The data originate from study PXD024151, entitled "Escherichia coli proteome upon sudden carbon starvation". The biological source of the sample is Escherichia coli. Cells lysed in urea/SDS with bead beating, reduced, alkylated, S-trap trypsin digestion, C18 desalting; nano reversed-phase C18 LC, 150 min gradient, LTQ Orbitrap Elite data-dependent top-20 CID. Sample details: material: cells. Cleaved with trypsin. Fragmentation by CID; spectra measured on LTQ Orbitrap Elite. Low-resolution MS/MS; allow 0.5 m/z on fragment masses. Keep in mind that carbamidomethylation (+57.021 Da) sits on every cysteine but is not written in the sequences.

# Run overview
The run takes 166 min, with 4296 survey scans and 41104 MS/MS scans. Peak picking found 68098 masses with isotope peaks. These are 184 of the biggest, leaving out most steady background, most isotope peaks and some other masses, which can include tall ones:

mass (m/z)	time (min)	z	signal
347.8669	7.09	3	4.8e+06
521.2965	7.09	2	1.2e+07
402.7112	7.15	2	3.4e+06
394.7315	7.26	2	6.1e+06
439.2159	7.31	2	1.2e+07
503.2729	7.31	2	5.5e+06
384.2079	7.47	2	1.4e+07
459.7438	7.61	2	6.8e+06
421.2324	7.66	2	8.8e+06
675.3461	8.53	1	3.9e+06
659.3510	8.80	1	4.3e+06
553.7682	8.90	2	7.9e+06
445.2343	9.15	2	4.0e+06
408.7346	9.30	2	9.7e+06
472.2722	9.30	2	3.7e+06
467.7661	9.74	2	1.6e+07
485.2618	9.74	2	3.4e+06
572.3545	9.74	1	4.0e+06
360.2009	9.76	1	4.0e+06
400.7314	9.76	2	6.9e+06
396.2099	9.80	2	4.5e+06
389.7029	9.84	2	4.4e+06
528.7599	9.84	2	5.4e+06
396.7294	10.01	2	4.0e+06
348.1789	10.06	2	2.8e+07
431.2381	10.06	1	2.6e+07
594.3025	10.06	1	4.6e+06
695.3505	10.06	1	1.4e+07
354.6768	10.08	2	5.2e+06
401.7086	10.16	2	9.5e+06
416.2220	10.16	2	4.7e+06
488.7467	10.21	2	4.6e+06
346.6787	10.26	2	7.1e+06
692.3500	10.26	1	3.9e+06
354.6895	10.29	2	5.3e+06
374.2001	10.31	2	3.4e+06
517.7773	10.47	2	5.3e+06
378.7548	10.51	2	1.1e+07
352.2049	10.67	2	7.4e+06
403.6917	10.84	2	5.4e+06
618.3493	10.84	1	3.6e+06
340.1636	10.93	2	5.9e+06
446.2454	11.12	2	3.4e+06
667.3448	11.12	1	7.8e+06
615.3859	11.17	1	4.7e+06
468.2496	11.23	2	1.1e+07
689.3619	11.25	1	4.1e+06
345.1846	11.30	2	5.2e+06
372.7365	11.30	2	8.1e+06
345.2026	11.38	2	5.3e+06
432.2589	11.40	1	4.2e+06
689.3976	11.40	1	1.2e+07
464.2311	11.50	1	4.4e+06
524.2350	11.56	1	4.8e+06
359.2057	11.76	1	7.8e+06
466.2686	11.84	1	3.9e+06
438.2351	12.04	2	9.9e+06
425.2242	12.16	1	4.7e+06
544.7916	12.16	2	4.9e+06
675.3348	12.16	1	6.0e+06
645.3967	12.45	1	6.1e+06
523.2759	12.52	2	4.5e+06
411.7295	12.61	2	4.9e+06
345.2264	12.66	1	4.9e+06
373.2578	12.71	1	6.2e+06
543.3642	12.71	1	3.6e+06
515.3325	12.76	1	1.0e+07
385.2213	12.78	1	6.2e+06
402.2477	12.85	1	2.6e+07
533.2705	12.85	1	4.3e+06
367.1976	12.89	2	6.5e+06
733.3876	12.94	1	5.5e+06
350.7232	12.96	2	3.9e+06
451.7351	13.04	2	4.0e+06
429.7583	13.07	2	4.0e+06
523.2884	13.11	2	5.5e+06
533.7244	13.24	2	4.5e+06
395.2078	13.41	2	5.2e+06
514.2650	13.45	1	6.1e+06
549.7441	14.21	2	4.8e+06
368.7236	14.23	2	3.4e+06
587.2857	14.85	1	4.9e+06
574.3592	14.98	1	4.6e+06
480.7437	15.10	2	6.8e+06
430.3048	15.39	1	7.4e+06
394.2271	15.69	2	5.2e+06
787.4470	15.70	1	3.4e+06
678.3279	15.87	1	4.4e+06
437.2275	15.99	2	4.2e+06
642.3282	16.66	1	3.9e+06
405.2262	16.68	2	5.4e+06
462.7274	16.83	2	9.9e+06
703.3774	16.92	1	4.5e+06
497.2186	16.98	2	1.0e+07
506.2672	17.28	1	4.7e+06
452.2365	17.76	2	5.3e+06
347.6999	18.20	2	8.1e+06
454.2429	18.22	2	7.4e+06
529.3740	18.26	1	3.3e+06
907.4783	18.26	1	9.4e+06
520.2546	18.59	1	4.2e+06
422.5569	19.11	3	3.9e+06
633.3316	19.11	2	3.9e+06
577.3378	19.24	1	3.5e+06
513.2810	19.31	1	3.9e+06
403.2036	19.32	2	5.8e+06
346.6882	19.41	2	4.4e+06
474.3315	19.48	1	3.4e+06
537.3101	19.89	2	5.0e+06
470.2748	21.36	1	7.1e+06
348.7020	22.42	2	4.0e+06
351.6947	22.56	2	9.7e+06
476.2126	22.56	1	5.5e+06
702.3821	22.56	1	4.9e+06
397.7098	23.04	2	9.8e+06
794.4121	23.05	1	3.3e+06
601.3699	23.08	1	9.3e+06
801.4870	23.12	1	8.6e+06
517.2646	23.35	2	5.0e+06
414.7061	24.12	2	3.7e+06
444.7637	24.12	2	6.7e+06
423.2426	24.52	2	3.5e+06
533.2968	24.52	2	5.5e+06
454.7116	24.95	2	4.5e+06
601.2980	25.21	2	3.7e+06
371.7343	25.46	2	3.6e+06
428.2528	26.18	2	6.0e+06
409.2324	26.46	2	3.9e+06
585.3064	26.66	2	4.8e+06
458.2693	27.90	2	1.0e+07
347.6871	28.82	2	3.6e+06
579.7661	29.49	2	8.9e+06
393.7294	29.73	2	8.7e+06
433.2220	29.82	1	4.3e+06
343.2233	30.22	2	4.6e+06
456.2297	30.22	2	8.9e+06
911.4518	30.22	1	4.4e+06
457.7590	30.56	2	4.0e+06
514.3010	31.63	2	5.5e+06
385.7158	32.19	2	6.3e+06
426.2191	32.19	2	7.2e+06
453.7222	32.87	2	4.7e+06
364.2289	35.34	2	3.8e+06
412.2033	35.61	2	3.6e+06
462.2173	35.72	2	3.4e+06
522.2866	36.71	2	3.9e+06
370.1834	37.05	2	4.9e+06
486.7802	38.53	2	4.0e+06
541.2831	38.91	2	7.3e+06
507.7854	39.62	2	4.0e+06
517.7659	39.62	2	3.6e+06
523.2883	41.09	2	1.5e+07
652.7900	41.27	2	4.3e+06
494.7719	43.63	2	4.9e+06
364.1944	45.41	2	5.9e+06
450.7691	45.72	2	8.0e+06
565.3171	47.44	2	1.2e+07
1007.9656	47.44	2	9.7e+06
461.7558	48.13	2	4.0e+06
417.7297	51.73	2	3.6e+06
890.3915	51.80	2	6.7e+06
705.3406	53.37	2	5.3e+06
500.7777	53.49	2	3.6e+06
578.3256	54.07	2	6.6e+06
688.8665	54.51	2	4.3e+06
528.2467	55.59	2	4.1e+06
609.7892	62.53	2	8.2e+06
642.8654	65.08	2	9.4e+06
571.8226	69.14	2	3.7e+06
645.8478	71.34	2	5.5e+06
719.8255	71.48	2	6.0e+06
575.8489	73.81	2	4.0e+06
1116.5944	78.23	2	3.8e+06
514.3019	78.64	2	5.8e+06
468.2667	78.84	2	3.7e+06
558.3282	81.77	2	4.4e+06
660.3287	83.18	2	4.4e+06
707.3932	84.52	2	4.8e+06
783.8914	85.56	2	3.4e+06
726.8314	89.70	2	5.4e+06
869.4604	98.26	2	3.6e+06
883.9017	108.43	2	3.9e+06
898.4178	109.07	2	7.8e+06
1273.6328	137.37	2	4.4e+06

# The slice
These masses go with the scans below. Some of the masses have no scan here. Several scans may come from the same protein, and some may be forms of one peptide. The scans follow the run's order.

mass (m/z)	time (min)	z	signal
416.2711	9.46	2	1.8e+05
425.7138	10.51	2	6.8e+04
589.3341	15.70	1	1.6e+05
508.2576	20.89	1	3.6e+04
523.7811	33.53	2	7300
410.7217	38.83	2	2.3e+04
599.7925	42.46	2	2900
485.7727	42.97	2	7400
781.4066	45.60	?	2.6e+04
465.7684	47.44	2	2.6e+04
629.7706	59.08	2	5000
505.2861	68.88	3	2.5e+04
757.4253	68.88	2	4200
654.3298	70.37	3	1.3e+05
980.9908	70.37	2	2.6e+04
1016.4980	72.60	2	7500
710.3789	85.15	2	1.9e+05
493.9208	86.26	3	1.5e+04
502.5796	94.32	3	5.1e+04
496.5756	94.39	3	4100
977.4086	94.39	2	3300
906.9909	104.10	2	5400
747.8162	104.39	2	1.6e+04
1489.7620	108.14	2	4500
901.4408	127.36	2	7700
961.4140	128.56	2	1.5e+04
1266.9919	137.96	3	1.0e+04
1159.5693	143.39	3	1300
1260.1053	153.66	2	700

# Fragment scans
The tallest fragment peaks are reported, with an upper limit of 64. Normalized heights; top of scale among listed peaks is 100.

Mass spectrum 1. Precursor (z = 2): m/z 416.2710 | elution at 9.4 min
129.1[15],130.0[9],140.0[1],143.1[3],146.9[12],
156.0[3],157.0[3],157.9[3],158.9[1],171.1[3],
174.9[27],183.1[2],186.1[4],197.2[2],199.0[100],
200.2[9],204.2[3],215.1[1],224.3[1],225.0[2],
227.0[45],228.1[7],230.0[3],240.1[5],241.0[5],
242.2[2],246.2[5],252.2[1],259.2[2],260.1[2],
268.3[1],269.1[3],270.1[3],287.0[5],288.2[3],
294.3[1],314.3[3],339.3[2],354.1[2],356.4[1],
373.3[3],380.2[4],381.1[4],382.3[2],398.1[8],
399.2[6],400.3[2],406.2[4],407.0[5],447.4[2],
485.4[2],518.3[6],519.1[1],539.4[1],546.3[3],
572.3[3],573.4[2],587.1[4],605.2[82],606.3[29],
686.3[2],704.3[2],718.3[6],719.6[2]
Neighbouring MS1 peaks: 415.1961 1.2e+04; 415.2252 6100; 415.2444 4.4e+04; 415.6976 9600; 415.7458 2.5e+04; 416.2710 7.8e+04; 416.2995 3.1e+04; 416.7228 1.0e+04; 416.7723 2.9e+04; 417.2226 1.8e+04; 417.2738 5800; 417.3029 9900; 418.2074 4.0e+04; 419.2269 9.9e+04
Ions assigned:
146.9	y_1 +K
518.3	y_5
605.2	y_6 +S
718.3	y_7 +I
227.0	b_2 +II
314.3	b_3 +S
129.1	y_1-18
587.1	y_6-18
199.0	a_2
519.1	y_5 isotope
606.3	y_6 isotope
Possible identities:
1. IISATAKK: 98%
Source protein: Beta-ketoacyl-[acyl-carrier-protein] synthase III (fabH, P0A6R2)

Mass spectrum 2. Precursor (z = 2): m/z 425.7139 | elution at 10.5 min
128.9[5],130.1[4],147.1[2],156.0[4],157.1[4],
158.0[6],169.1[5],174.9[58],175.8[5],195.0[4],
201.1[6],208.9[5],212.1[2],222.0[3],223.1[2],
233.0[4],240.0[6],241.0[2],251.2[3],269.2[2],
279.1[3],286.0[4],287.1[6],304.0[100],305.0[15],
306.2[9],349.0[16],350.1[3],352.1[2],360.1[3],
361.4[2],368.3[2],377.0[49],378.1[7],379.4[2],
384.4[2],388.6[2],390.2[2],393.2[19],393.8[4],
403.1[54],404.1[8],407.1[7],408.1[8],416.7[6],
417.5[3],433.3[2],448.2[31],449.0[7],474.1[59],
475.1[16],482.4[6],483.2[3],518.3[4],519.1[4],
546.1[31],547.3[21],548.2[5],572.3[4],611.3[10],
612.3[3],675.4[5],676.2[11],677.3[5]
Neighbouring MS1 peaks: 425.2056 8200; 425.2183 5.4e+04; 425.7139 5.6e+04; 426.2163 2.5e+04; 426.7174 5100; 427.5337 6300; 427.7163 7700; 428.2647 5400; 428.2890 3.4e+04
Ions assigned:
174.9	y_1 +R
304.0	y_2 +E
403.1	y_3 +V
474.1	y_4 +A
611.3	y_5 +H
240.0	b_2 +(-17.03)-QQ
377.0	b_3 +H
448.2	b_4 +A
676.2	b_6 +VE
158.0	y_1-17
222.0	b_2-18
360.1	b_3-17
212.1	a_2
349.0	a_3
378.1	b_3 isotope
404.1	y_3 isotope
449.0	b_4 isotope
475.1	y_4 isotope
612.3	y_5 isotope
677.3	b_6 isotope
Possible identities:
1. (-17.03)-QQHAVER: 99%
Source protein: Lipopolysaccharide heptosyltransferase 1 (waaC, P24173)

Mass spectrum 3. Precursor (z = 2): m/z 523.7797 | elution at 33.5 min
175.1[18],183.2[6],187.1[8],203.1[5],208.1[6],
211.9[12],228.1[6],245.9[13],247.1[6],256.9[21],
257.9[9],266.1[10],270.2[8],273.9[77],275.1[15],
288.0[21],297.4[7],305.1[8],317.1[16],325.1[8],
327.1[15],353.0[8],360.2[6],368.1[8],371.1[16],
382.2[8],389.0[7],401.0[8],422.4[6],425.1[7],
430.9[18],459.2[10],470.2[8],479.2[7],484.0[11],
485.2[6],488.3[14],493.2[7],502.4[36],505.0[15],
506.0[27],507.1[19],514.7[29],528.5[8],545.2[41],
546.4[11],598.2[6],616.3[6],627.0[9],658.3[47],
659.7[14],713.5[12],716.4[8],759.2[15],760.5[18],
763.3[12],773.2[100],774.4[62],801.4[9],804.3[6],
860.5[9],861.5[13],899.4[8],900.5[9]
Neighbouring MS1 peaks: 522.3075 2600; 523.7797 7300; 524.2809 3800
Ions assigned:
317.1	y_3 +GLK
545.2	y_5 +NN
658.3	y_6 +L
860.5	y_8 +TT
430.9	y_8^2+
488.3	y_9^2+ +D
187.1	b_2 +AD
288.0	b_3 +T
389.0	b_4 +T
616.3	b_6 +LN
900.5	b_9 +NGL
371.1	b_4-18
598.2	b_6-18
759.2	y_7 or a_8
514.7	p-18^2+
Possible identities:
1. ADTTLNNGLK: 99%
Source protein: D-xylose-binding periplasmic protein (xylF, P37387)

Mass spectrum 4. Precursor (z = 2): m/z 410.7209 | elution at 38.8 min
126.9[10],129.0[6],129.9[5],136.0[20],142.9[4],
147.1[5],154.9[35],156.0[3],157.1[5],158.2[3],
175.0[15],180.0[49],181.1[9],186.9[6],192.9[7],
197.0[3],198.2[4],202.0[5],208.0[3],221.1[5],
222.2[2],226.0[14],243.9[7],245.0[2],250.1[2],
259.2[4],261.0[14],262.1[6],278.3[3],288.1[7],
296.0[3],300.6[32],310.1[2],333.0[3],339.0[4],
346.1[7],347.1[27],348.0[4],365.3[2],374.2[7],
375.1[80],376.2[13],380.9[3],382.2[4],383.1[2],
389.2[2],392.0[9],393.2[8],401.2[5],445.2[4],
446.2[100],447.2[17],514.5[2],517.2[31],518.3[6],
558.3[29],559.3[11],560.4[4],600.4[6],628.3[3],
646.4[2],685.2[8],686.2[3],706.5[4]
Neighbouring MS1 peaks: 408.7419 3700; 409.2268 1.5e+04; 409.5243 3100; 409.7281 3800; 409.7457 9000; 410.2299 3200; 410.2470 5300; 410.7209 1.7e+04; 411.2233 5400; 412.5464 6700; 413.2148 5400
Ions assigned:
147.1	y_1 +K
375.1	y_3 +LD
446.2	y_4 +A
706.5	y_6 +ME
374.2	b_3 +LME
445.2	b_4 +A
558.3	b_5 +L
129.0	y_1-18
346.1	a_3
376.2	y_3 isotope
447.2	y_4 isotope
559.3	b_5 isotope
Possible identities:
1. LMEALDK selected as M+1: 85%
2. DMKASLR: 10%
More than one peptide fits the precursor and some of the fragments.

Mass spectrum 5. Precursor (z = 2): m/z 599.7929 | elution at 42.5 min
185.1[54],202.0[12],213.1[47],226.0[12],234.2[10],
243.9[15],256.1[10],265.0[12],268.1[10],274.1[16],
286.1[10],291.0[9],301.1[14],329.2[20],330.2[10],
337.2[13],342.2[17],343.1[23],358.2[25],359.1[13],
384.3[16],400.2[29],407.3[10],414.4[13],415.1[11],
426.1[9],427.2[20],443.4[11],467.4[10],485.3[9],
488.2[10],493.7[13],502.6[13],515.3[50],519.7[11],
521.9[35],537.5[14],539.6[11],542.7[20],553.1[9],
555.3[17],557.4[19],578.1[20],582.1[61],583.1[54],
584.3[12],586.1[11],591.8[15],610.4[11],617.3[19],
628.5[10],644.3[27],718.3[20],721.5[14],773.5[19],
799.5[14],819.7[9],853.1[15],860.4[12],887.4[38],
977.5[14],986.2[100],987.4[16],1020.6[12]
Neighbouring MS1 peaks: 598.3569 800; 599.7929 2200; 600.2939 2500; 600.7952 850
Ions assigned:
329.2	y_3 +D(-18.01)GR
400.2	y_4 +A
515.3	y_5 +D
644.3	y_6 +E
887.4	y_8 +DQ
986.2	y_9 +V
493.7	y_9^2+
213.1	b_2 +LV
427.2	b_4 +VD
555.3	b_5 +Q
799.5	b_7 +ED
185.1	a_2
987.4	y_9 isotope
Possible identities:
1. LVVDQEDAD(-18.01)GR: 85%
2. something else: 15%
Source protein: Oxygen-insensitive NAD(P)H nitroreductase (nfsB, P38489)

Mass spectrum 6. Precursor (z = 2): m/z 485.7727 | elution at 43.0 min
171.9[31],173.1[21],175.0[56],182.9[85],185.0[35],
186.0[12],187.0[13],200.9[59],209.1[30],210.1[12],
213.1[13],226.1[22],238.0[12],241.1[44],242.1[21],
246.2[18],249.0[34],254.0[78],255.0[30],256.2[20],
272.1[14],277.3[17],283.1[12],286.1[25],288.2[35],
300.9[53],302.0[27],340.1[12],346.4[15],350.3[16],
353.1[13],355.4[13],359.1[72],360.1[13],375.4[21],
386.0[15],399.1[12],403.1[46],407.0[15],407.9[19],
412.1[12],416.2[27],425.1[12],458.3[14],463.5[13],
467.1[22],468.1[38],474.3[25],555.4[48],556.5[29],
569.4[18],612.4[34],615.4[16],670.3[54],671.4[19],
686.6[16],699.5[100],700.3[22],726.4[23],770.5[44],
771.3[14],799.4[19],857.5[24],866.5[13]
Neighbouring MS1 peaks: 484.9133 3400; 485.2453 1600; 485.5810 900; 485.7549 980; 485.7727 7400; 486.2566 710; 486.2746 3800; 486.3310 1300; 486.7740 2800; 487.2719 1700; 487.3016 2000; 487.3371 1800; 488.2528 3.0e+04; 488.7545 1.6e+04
Ions assigned:
375.4	y_3 +AER
474.3	y_4 +V
699.5	y_6 +PQ
350.3	y_6^2+
770.5	y_7 +A
386.0	y_7^2+
857.5	y_8 +S
272.1	b_3 +LSA
700.3	y_6 isotope
771.3	y_7 isotope
Possible identities:
1. LSAPQVAER: 50%
2. ISAPQVAER: 50%
The sequence fits with Ile and with Leu.
Source protein: Fatty acid oxidation complex subunit alpha (fadJ, P77399)

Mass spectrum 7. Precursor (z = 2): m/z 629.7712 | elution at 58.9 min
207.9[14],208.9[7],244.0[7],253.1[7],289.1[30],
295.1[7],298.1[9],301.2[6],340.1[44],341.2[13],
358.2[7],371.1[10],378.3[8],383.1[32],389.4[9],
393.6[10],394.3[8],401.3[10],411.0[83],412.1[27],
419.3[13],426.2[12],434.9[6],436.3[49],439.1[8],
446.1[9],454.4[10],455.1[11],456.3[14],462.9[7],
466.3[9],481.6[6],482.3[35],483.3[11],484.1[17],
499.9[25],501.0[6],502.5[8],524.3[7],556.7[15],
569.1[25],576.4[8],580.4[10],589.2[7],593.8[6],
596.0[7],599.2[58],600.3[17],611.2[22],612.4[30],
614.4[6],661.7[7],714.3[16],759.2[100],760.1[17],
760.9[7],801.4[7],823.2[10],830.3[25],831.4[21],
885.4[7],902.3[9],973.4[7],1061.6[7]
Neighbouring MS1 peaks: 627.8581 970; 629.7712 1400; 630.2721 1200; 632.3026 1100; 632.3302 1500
Ions assigned:
289.1	y_2 +NR
436.3	y_3 +F
599.2	y_4 +Y
759.2	y_5 +C
830.3	y_6 +A
244.0	b_2 +EN
823.2	b_7
340.1	b_3-18
411.0	b_4-18
600.3	y_4 isotope
760.1	y_5 isotope
Possible identities:
1. ENNAACYFNR: 99%
Source protein: Uncharacterized protein YegU (yegU, P76418)

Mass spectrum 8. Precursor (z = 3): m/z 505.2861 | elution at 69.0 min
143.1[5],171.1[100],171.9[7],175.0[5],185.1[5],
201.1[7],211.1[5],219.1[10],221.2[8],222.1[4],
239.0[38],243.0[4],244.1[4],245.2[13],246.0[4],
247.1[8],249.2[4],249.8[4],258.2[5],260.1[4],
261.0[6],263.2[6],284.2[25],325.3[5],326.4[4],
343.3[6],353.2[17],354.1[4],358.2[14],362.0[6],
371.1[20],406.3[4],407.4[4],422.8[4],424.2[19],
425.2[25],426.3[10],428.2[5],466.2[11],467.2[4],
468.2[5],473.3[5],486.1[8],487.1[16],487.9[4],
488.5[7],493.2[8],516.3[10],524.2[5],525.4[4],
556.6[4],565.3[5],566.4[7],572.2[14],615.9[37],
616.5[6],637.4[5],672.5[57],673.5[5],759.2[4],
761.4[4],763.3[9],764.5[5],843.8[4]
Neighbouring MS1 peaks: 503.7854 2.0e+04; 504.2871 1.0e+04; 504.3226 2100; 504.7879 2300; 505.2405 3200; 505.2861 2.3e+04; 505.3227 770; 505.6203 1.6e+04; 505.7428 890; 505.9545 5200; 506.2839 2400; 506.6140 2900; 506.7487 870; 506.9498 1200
Ions assigned:
175.0	y_1 +R
473.3	y_4 +GIK
572.2	y_11^2+
615.9	y_12^2+ +S
672.5	y_13^2+ +I
171.1	b_2 +VA
284.2	b_3 +I
371.1	b_4 +S
428.2	b_5 +G
353.2	b_4-18
354.1	b_4-18 isotope
Possible identities:
1. VAISGQDADLAGIKR: 99%
Source protein: D-xylose-binding periplasmic protein (xylF, P37387)

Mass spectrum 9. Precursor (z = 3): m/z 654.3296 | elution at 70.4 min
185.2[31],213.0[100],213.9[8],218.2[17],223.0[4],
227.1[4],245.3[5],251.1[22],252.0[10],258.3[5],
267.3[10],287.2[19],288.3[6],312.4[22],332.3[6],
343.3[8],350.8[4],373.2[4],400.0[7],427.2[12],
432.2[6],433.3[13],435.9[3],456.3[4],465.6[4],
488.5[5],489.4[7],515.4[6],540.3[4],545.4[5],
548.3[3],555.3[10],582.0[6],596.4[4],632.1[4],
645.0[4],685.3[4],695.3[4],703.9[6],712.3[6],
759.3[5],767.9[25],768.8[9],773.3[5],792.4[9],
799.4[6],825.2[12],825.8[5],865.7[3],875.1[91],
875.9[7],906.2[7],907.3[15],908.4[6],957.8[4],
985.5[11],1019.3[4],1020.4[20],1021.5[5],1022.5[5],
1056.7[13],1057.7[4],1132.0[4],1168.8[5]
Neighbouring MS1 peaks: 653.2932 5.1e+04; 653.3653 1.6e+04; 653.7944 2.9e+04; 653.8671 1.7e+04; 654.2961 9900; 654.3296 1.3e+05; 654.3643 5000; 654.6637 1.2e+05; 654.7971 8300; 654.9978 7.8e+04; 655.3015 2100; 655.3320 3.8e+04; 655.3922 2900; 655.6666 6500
Compared with scan 5, this peptide measures about 762.40 Da heavier. The peaks in common include that scan's b_2, b_4, b_5 and b_7. Moved by the same mass, divided by the ion's charge: that scan's y_9^2+ to 875.1 (y_16^2+ here).
Ions assigned:
218.2	y_2 +AK
545.4	y_5 +TPE
582.0	y_11^2+
703.9	y_13^2+ +ED
767.9	y_14^2+ +Q
825.2	y_15^2+ +D
875.1	y_16^2+ +V
213.0	b_2 +LV
312.4	b_3 +V
427.2	b_4 +D
555.3	b_5 +Q
799.4	b_7 +ED
985.5	b_9 +AD
185.2	a_2
Possible identities:
1. LVVDQEDADGRFATPEAK: 99%
Source protein: Oxygen-insensitive NAD(P)H nitroreductase (nfsB, P38489)

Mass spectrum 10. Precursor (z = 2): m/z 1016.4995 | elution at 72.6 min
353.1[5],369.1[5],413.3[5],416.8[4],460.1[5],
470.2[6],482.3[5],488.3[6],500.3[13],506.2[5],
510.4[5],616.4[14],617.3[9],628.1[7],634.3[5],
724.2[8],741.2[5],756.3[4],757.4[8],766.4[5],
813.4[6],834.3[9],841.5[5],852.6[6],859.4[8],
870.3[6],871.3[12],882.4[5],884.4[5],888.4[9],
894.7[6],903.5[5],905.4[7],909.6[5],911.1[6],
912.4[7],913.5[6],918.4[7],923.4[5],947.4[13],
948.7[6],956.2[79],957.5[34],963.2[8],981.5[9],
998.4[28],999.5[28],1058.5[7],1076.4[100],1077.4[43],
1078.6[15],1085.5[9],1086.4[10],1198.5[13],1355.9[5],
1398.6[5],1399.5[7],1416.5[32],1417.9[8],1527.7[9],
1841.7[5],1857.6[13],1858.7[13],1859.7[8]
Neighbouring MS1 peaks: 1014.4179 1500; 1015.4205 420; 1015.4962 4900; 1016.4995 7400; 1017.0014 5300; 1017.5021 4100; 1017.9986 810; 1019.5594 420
Ions assigned:
506.2	y_4
634.3	y_5 +Q
834.3	y_7 +TV
947.4	y_8 +I
1076.4	y_9 +E
1416.5	y_12 +PQD
923.4	y_16^2+
460.1	b_5
616.4	b_6 +R
841.5	b_8 +PQ
956.2	b_9 +D
1085.5	b_10 +E
1198.5	b_11 +I
1857.6	b_17
1058.5	y_9-18
1399.5	y_12-17
813.4	a_8
1077.4	y_9 isotope
1858.7	b_17 isotope
Possible identities:
1. GETATRPQDEITVQMAER: 99%
Source protein: Exoribonuclease 2 (rnb, P30850)

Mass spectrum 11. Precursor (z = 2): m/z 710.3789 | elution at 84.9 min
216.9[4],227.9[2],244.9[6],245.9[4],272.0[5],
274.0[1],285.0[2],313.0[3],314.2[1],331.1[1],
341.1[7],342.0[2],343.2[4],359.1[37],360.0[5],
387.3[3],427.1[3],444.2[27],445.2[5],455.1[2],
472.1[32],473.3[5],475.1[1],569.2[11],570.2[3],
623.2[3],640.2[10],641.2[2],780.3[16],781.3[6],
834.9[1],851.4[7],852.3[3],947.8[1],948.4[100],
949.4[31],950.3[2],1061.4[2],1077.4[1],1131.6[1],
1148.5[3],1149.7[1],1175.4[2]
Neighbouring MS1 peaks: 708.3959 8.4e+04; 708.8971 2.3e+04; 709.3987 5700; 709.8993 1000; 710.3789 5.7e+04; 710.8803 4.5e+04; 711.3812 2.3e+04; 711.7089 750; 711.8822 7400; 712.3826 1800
Ions assigned:
272.0	y_2 +PR
343.2	y_3 +A
780.3	y_7
948.4	y_9 +PA
244.9	b_2 +LM
359.1	b_3 +N
640.2	b_6 +LPA
1148.5	b_11
341.1	b_3-18
623.2	b_6-17
216.9	a_2
331.1	a_3
444.2	a_4
472.1	y_4 or b_4
569.2	y_5 or b_5
360.0	b_3 isotope
641.2	b_6 isotope
781.3	y_7 isotope
949.4	y_9 isotope
1149.7	b_11 isotope
Possible identities:
1. LMNLPAPNPEAPR: 99%
Source protein: Acetyl-coenzyme A carboxylase carboxyl transferase subunit beta (accD, P0A9Q6)

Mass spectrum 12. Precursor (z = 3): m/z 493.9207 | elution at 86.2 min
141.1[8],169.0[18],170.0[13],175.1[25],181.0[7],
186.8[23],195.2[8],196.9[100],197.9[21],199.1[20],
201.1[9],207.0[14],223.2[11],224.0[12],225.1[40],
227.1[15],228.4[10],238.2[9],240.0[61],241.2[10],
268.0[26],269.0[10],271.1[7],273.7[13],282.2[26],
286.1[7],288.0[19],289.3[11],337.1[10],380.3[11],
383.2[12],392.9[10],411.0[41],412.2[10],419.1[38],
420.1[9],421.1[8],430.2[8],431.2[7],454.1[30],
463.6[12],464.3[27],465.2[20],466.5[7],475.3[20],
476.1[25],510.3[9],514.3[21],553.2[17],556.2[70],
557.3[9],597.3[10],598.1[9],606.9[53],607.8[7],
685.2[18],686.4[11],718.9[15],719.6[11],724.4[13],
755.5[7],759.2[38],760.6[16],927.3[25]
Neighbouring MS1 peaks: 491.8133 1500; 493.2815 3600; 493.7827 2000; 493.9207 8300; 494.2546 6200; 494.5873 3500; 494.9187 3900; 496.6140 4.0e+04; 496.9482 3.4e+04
Ions assigned:
175.1	y_1 +R
288.0	y_2 +L
419.1	y_3 +M
556.2	y_4 +H
685.2	y_5 +E
927.3	y_8 +GNA
464.3	y_8^2+
606.9	y_11^2+ +GEV
268.0	b_3 +AT(-18.01)L
454.1	b_5 +GE
553.2	b_6 +V
724.4	b_8 +GN
271.1	y_2-17
240.0	a_3
420.1	y_3 isotope
557.3	y_4 isotope
Possible identities:
1. AT(-18.01)LGEVGNAEHMLR: 70%
2. ATLGE(-18.01)VGNAEHMLR: 15%
3. something else: 15%
Same sequence; the site is what is uncertain.
Source protein: Large ribosomal subunit protein uL2 (rplB, P60424)

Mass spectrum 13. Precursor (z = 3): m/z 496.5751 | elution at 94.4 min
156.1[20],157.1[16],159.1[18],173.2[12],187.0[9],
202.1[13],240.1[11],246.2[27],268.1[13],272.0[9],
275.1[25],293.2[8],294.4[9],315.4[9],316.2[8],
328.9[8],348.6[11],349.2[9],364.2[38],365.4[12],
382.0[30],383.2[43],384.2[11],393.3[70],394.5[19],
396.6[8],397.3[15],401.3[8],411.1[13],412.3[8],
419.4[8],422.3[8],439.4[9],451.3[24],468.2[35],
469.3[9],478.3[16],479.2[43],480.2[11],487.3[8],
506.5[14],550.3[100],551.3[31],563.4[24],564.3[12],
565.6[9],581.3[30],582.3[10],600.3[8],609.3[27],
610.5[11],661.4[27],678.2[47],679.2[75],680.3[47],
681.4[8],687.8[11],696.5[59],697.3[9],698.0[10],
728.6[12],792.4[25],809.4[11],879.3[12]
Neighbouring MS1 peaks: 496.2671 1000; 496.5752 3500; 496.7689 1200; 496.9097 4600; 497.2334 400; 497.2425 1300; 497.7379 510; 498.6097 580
Ions assigned:
156.1	y_1 +H
293.2	y_2 +H
364.2	y_3 +A
550.3	y_4 +W
679.2	y_5 +E
792.4	y_6 +I
609.3	b_6
696.5	b_7 +S
348.6	b_7^2+
809.4	b_8 +I
275.1	y_2-18
478.3	b_5-17
159.1	Imm-W
365.4	y_3 isotope
551.3	y_4 isotope
610.5	b_6 isotope
Possible identities:
1. QGVD(-18.01)LNSIEWAHH: 80%
2. QGVDLNS(-18.01)IEWAHH: 5%
3. something else: 15%
Same sequence; the site is what is uncertain.
Source protein: Cysteine desulfurase IscS (iscS, P0A6B9)

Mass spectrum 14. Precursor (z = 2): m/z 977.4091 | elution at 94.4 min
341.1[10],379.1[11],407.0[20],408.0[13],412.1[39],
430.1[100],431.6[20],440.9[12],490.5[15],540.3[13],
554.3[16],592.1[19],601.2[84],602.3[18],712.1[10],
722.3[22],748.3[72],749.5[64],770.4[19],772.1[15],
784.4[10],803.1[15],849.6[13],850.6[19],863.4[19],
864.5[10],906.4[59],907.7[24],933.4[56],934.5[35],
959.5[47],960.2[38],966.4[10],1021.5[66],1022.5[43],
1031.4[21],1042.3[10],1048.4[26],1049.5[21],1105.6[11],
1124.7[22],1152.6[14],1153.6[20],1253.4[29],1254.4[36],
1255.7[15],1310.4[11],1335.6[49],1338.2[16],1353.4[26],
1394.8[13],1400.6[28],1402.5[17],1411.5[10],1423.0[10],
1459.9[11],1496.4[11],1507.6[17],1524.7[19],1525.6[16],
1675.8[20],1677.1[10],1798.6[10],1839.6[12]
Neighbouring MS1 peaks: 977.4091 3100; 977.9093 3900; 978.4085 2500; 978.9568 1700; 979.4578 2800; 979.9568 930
Ions assigned:
430.1	y_4
601.2	y_6 +GN
748.3	y_7 +F
849.6	y_8 +T
906.4	y_9 +G
1021.5	y_10 +D
1152.6	y_11 +M
1253.4	y_12 +T
1400.6	y_13 +M(+15.99)
1675.8	y_15 +QF
407.0	b_3 +MM(+15.99)Q
554.3	b_4 +F
933.4	b_7 +M(+15.99)TM
1048.4	b_8 +D
1353.4	b_11 +GTF
1524.7	b_13 +GN
784.4	b_6-18
1031.4	b_8-17
1507.6	b_13-17
379.1	a_3
602.3	y_6 isotope
934.5	b_7 isotope
1022.5	y_10 isotope
1049.5	b_8 isotope
1525.6	b_13 isotope
Possible identities:
1. MM(+15.99)QFM(+15.99)TMDGTFGNPASR: 65%
2. M(+15.99)MQFM(+15.99)TMDGTFGNPASR: 30%
Same sequence; the site is what is uncertain.
Source protein: Cysteine desulfurase IscS (iscS, P0A6B9)

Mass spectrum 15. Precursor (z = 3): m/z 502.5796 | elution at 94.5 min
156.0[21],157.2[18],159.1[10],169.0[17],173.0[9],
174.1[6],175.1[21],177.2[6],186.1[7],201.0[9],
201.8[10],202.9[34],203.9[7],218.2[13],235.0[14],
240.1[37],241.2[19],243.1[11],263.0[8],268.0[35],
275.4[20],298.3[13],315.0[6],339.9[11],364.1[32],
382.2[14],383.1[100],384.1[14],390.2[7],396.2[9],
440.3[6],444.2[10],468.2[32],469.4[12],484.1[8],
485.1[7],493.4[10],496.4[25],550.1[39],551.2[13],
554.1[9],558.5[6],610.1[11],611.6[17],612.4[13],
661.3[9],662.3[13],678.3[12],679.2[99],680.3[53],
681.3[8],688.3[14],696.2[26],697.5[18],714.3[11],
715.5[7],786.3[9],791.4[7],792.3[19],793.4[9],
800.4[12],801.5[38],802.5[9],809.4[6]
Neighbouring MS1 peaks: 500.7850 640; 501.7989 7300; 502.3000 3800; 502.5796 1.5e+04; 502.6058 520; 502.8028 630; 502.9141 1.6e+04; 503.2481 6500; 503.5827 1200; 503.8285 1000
Ions assigned:
156.0	y_1 +H
364.1	y_3 +AH
550.1	y_4 +W
679.2	y_5 +E
792.3	y_6 +I
440.3	y_7^2+ +S
186.1	b_2 +QG
714.3	b_7
169.0	b_2-17
268.0	b_3-17
383.1	b_4-17
696.2	b_7-18
809.4	b_8-18
159.1	Imm-W
384.1	b_4-17 isotope
551.2	y_4 isotope
680.3	y_5 isotope
793.4	y_6 isotope
Possible identities:
1. QGVDLNSIEWAHH: 99%
Source protein: Cysteine desulfurase IscS (iscS, P0A6B9)

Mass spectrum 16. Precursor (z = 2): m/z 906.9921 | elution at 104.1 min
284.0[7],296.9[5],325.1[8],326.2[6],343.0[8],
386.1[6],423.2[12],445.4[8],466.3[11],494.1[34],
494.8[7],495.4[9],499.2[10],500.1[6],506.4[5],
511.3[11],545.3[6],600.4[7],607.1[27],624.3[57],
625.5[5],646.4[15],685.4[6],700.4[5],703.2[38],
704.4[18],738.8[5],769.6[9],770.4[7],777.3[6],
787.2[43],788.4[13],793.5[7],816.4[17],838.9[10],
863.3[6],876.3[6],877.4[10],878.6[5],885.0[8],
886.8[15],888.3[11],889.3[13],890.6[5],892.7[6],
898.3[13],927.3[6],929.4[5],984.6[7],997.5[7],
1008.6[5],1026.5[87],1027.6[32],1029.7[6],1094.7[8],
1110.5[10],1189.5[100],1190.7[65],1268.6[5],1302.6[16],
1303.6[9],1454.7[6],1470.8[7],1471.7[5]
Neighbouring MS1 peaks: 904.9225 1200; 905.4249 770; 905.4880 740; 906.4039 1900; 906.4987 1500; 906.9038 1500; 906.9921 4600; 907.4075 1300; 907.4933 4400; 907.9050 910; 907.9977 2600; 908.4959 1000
Ions assigned:
545.3	y_5
646.4	y_6 +T
703.2	y_7 +G
816.4	y_8 +I
929.4	y_9 +L
1026.5	y_10 +P
1189.5	y_11 +Y
1302.6	y_12 +I
1470.8	y_14 +PA
793.5	y_15^2+ +D
511.3	b_5
624.3	b_6 +I
787.2	b_7 +Y
997.5	b_9 +PL
1110.5	b_10 +I
1268.6	b_12 +GT
1008.6	y_10-18
325.1	b_3-18
423.2	b_4-17
494.1	b_5-17
607.1	b_6-17
788.4	b_7 isotope
1027.6	y_10 isotope
1303.6	y_12 isotope
1471.7	y_14 isotope
Possible identities:
1. QVDPAIYPLIGTQGQGR: 99%
Source protein: Fatty acid oxidation complex subunit alpha (fadJ, P77399)

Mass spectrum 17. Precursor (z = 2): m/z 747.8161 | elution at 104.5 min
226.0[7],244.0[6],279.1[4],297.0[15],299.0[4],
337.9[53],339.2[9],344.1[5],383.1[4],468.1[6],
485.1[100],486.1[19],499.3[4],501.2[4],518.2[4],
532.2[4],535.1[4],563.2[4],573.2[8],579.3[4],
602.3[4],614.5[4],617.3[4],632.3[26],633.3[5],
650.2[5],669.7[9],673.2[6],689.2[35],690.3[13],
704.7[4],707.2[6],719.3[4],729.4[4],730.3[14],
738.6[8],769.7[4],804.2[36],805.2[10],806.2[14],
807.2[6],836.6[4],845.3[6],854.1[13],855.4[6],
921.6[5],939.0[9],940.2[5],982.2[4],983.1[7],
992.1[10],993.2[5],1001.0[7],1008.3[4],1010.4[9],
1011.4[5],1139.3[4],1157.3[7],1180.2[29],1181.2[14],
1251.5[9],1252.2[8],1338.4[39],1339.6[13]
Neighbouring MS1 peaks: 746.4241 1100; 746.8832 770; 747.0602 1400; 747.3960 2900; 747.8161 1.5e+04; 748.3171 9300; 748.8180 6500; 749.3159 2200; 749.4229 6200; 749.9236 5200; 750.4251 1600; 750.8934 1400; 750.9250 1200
Ions assigned: -
Possible identities: unassigned

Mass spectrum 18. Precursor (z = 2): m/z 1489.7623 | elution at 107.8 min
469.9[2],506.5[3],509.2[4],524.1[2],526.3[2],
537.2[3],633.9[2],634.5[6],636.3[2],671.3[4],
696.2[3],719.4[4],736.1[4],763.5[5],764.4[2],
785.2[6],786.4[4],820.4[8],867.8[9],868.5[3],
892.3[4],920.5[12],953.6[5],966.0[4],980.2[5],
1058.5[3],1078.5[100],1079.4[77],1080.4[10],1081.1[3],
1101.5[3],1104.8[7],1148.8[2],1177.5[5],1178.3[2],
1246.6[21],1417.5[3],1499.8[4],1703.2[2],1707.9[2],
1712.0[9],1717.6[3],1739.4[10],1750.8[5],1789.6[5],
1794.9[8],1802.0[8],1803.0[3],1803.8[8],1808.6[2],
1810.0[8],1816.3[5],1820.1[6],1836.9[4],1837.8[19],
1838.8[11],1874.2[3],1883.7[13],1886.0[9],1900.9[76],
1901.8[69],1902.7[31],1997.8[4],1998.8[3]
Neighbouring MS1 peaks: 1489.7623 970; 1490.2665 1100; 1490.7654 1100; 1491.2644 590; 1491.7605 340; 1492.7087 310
Ions assigned:
785.2	y_7
1078.5	y_10 +PPV
1177.5	y_11 +V
1886.0	y_18
1246.6	y_24^2+
1802.0	b_17
1900.9	b_18 +V
671.3	y_6-17
1079.4	y_10 isotope
1178.3	y_11 isotope
1803.0	b_17 isotope
1901.8	b_18 isotope
Possible identities:
1. LM(+15.99)NLPAPNPEAPREGVVVPPVPDQEPEA: 90%
Source protein: Acetyl-coenzyme A carboxylase carboxyl transferase subunit beta (accD, P0A9Q6)

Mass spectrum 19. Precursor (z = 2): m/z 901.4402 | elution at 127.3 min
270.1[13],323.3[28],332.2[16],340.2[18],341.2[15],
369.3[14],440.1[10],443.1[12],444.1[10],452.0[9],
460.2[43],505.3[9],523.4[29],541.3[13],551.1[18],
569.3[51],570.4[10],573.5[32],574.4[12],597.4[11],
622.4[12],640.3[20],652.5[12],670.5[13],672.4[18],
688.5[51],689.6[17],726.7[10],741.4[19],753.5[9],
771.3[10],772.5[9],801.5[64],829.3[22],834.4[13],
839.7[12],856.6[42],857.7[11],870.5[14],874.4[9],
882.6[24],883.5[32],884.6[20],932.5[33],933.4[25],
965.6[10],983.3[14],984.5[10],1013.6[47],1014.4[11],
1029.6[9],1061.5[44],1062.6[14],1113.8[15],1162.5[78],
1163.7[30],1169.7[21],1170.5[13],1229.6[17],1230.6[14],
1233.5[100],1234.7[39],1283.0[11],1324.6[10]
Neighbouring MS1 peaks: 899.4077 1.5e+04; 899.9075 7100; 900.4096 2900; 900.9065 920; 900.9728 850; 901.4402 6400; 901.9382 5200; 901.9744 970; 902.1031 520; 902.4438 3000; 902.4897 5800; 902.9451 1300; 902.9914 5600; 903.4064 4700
Ions assigned:
573.5	y_5
688.5	y_6 +D
932.5	y_8 +ML
1061.5	y_9 +E
1162.5	y_10 +T
1233.5	y_11 +A
569.3	b_6
640.3	b_7 +A
741.4	b_8 +T
870.5	b_9 +E
1229.6	b_12 +MLD
369.3	y_3-18
622.4	b_7-18
983.3	b_10-18
270.1	a_3
541.3	a_6
801.5	y_7 or y_15^2+
570.4	b_6 isotope
574.4	y_5 isotope
689.6	y_6 isotope
933.4	y_8 isotope
984.5	b_10-18 isotope
1062.6	y_9 isotope
1230.6	b_12 isotope
1234.7	y_11 isotope
Possible identities:
1. EAPDGVATEMLDEGLVR: 99%
Source protein: Exoribonuclease 2 (rnb, P30850)

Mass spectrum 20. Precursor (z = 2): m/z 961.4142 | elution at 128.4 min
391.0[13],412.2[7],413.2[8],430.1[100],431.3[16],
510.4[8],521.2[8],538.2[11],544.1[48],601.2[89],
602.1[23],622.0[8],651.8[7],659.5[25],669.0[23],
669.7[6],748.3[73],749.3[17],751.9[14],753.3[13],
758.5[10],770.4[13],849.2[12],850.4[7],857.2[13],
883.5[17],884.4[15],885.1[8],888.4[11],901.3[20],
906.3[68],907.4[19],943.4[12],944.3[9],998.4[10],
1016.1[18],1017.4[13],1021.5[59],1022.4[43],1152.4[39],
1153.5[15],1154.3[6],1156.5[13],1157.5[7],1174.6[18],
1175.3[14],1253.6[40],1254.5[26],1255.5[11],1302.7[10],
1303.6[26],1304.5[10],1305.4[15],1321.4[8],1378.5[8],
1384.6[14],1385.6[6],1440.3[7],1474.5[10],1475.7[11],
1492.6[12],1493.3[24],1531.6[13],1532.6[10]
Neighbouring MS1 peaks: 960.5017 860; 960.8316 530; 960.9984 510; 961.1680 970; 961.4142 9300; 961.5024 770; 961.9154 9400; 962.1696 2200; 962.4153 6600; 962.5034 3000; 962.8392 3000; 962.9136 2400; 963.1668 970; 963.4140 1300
Ions assigned:
430.1	y_4
544.1	y_5 +N
601.2	y_6 +G
748.3	y_7 +F
849.2	y_8 +T
906.3	y_9 +G
1021.5	y_10 +D
1152.4	y_11 +M
1253.6	y_12 +T
1384.6	y_13 +M
1531.6	y_14 +F
391.0	b_3 +MMQ
538.2	b_4 +F
669.0	b_5 +M
770.4	b_6 +T
901.3	b_7 +M
1016.1	b_8 +D
1321.4	b_11 +GTF
1378.5	b_12 +G
1492.6	b_13 +N
412.2	y_4-18
413.2	y_4-17
521.2	b_4-17
753.3	b_6-17
998.4	b_8-18
1474.5	b_13-18
431.3	y_4 isotope
602.1	y_6 isotope
749.3	y_7 isotope
850.4	y_8 isotope
907.4	y_9 isotope
1022.4	y_10 isotope
1153.5	y_11 isotope
1254.5	y_12 isotope
1385.6	y_13 isotope
1532.6	y_14 isotope
Possible identities:
1. MMQFMTMDGTFGNPASR: 99%
Source protein: Cysteine desulfurase IscS (iscS, P0A6B9)

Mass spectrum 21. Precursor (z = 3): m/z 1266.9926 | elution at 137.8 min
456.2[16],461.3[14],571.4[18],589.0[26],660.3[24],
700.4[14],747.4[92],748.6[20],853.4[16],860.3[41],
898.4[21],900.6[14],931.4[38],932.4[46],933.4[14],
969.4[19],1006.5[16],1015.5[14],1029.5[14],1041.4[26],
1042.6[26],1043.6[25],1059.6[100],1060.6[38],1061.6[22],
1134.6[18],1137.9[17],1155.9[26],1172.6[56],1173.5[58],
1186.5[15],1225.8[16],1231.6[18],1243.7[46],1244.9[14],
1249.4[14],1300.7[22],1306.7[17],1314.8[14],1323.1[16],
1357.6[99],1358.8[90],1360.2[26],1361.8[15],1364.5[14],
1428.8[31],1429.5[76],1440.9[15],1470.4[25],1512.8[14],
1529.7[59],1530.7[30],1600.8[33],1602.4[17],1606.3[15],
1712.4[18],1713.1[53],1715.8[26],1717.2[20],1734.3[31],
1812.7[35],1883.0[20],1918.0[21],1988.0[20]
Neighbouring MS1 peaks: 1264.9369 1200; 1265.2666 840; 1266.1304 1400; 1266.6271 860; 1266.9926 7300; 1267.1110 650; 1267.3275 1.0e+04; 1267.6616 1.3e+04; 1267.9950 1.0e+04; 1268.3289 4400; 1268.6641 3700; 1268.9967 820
Ions assigned:
461.3	y_5
589.0	y_6 +Q
660.3	y_7 +A
747.4	y_8 +S
860.3	y_9 +L
931.4	y_10 +A
1059.6	y_11 +Q
1172.6	y_12 +I
1243.7	y_13 +A
1300.7	y_14 +G
1357.6	y_15 +G
1428.8	y_16 +A
1529.7	y_17 +T
1600.8	y_18 +A
1715.8	y_19 +D
1988.0	y_22 +ASN
1364.5	y_29^2+
1883.0	b_18
1470.4	b_30^2+
1606.3	b_33^2+ +LSA
1041.4	y_11-18
1361.8	b_28-18^2+
1186.5	b_11 or y_26^2+
1713.1	y_36^2+ or b_16
1060.6	y_11 isotope
1530.7	y_17 isotope
Possible identities:
1. IMENALTANNNKIDAVVASNDATAGGAIQALSAQGLSGK: 99%
Source protein: D-xylose-binding periplasmic protein (xylF, P37387)

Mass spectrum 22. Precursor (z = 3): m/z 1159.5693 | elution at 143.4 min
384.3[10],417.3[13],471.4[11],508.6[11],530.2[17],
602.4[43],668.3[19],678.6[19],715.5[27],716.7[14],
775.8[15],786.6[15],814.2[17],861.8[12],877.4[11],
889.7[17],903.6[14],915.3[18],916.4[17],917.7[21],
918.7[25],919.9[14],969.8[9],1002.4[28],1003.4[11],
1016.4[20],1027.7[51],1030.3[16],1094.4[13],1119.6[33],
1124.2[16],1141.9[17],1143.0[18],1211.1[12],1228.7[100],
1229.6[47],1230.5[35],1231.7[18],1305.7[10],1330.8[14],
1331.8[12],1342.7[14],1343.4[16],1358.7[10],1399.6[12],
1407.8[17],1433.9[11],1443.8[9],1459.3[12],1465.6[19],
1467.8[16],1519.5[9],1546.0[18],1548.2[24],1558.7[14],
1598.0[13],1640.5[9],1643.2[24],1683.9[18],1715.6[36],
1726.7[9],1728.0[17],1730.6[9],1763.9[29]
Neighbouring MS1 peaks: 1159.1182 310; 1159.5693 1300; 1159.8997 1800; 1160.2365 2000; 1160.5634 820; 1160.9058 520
Ions assigned:
602.4	y_5
715.5	y_6 +I
786.6	y_7 +A
915.3	y_8 +E
1002.4	y_9 +S
1228.7	y_11 +PE
1030.3	y_18^2+
917.7	b_8
1119.6	b_10 +SD
1305.7	b_11 +W
384.3	y_3-18 or a_4
1003.4	y_9 isotope
1229.6	y_11 isotope
Possible identities:
1. AKLVYDQVSDWLENTGDWQPESEAIAEQVR: 90%
Source protein: Exoribonuclease 2 (rnb, P30850)

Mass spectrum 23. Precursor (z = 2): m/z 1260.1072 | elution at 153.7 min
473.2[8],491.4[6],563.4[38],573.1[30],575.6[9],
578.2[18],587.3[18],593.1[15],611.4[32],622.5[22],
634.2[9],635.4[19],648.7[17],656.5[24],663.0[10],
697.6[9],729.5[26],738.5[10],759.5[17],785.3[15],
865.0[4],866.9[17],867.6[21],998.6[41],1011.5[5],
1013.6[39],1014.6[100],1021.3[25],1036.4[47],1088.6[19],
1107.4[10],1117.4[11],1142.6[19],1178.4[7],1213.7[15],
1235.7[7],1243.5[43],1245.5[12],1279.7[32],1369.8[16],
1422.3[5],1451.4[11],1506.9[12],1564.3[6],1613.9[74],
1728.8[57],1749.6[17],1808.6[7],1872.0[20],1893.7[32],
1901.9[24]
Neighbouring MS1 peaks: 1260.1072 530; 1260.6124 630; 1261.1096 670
Ions assigned:
1013.6	y_9
1142.6	y_10 +E
1369.8	y_12 +NI
1613.9	y_14 +ED
1036.4	y_19^2+
635.4	b_6
1506.9	b_14
1872.0	b_17 +FFA
Possible identities:
1. M(+15.99)TLSADGTIEDNIEFFAATIESK: 90%
Source protein: Exoribonuclease 2 (rnb, P30850)

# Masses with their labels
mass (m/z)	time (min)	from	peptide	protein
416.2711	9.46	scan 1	IISATAKK	fabH
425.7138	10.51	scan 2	(-17.03)-QQHAVER	waaC
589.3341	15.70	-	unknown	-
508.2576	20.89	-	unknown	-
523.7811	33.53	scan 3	ADTTLNNGLK	xylF
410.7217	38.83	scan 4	LMEALDK selected as M+1	-
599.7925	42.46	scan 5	LVVDQEDAD(-18.01)GR	nfsB
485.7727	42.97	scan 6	LSAPQVAER (I or L uncertain)	fadJ
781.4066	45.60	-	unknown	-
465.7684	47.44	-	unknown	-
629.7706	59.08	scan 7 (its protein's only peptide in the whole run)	ENNAACYFNR	yegU (rests on one peptide)
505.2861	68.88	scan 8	VAISGQDADLAGIKR	xylF
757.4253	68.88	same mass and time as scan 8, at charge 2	VAISGQDADLAGIKR	xylF
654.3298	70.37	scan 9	LVVDQEDADGRFATPEAK	nfsB
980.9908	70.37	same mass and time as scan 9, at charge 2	LVVDQEDADGRFATPEAK	nfsB
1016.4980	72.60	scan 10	GETATRPQDEITVQMAER	rnb
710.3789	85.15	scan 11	LMNLPAPNPEAPR	accD
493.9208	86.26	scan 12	AT(-18.01)LGEVGNAEHMLR (site uncertain)	rplB
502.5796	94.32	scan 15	QGVDLNSIEWAHH	iscS
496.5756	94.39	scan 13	QGVD(-18.01)LNSIEWAHH (site uncertain)	iscS
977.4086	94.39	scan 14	MM(+15.99)QFM(+15.99)TMDGTFGNPASR (site uncertain)	iscS
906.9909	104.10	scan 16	QVDPAIYPLIGTQGQGR	fadJ
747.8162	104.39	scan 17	unknown	-
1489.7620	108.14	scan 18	LM(+15.99)NLPAPNPEAPREGVVVPPVPDQEPEA	accD
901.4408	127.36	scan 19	EAPDGVATEMLDEGLVR	rnb
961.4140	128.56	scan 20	MMQFMTMDGTFGNPASR	iscS
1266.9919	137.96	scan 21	IMENALTANNNKIDAVVASNDATAGGAIQALSAQGLSGK	xylF
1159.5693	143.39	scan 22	AKLVYDQVSDWLENTGDWQPESEAIAEQVR	rnb
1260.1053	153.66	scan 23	M(+15.99)TLSADGTIEDNIEFFAATIESK	rnb

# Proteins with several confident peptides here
- Scans 3, 8 and 21: 3 peptides of D-xylose-binding periplasmic protein (xylF, P37387). These scans cover residues 200-253 and 289-298 of its 330 residues.
- Scans 5 and 9: 2 peptides of Oxygen-insensitive NAD(P)H nitroreductase (nfsB, P38489). These scans cover residues 97-114 of its 217 residues.
- Scans 6 and 16: 2 peptides of Fatty acid oxidation complex subunit alpha (fadJ, P77399). These scans cover residues 596-621 of its 714 residues.
- Scans 10, 19, 22 and 23: 4 peptides of Exoribonuclease 2 (rnb, P30850). These scans cover residues 173-189, 286-338 and 517-534 of its 644 residues.
- Scans 11 and 18: 2 peptides of Acetyl-coenzyme A carboxylase carboxyl transferase subunit beta (accD, P0A9Q6). These scans cover residues 277-304 of its 304 residues.
- Scans 13, 14, 15 and 20: 2 peptides of Cysteine desulfurase IscS (iscS, P0A6B9). These scans cover residues 23-39 and 392-404 of its 404 residues.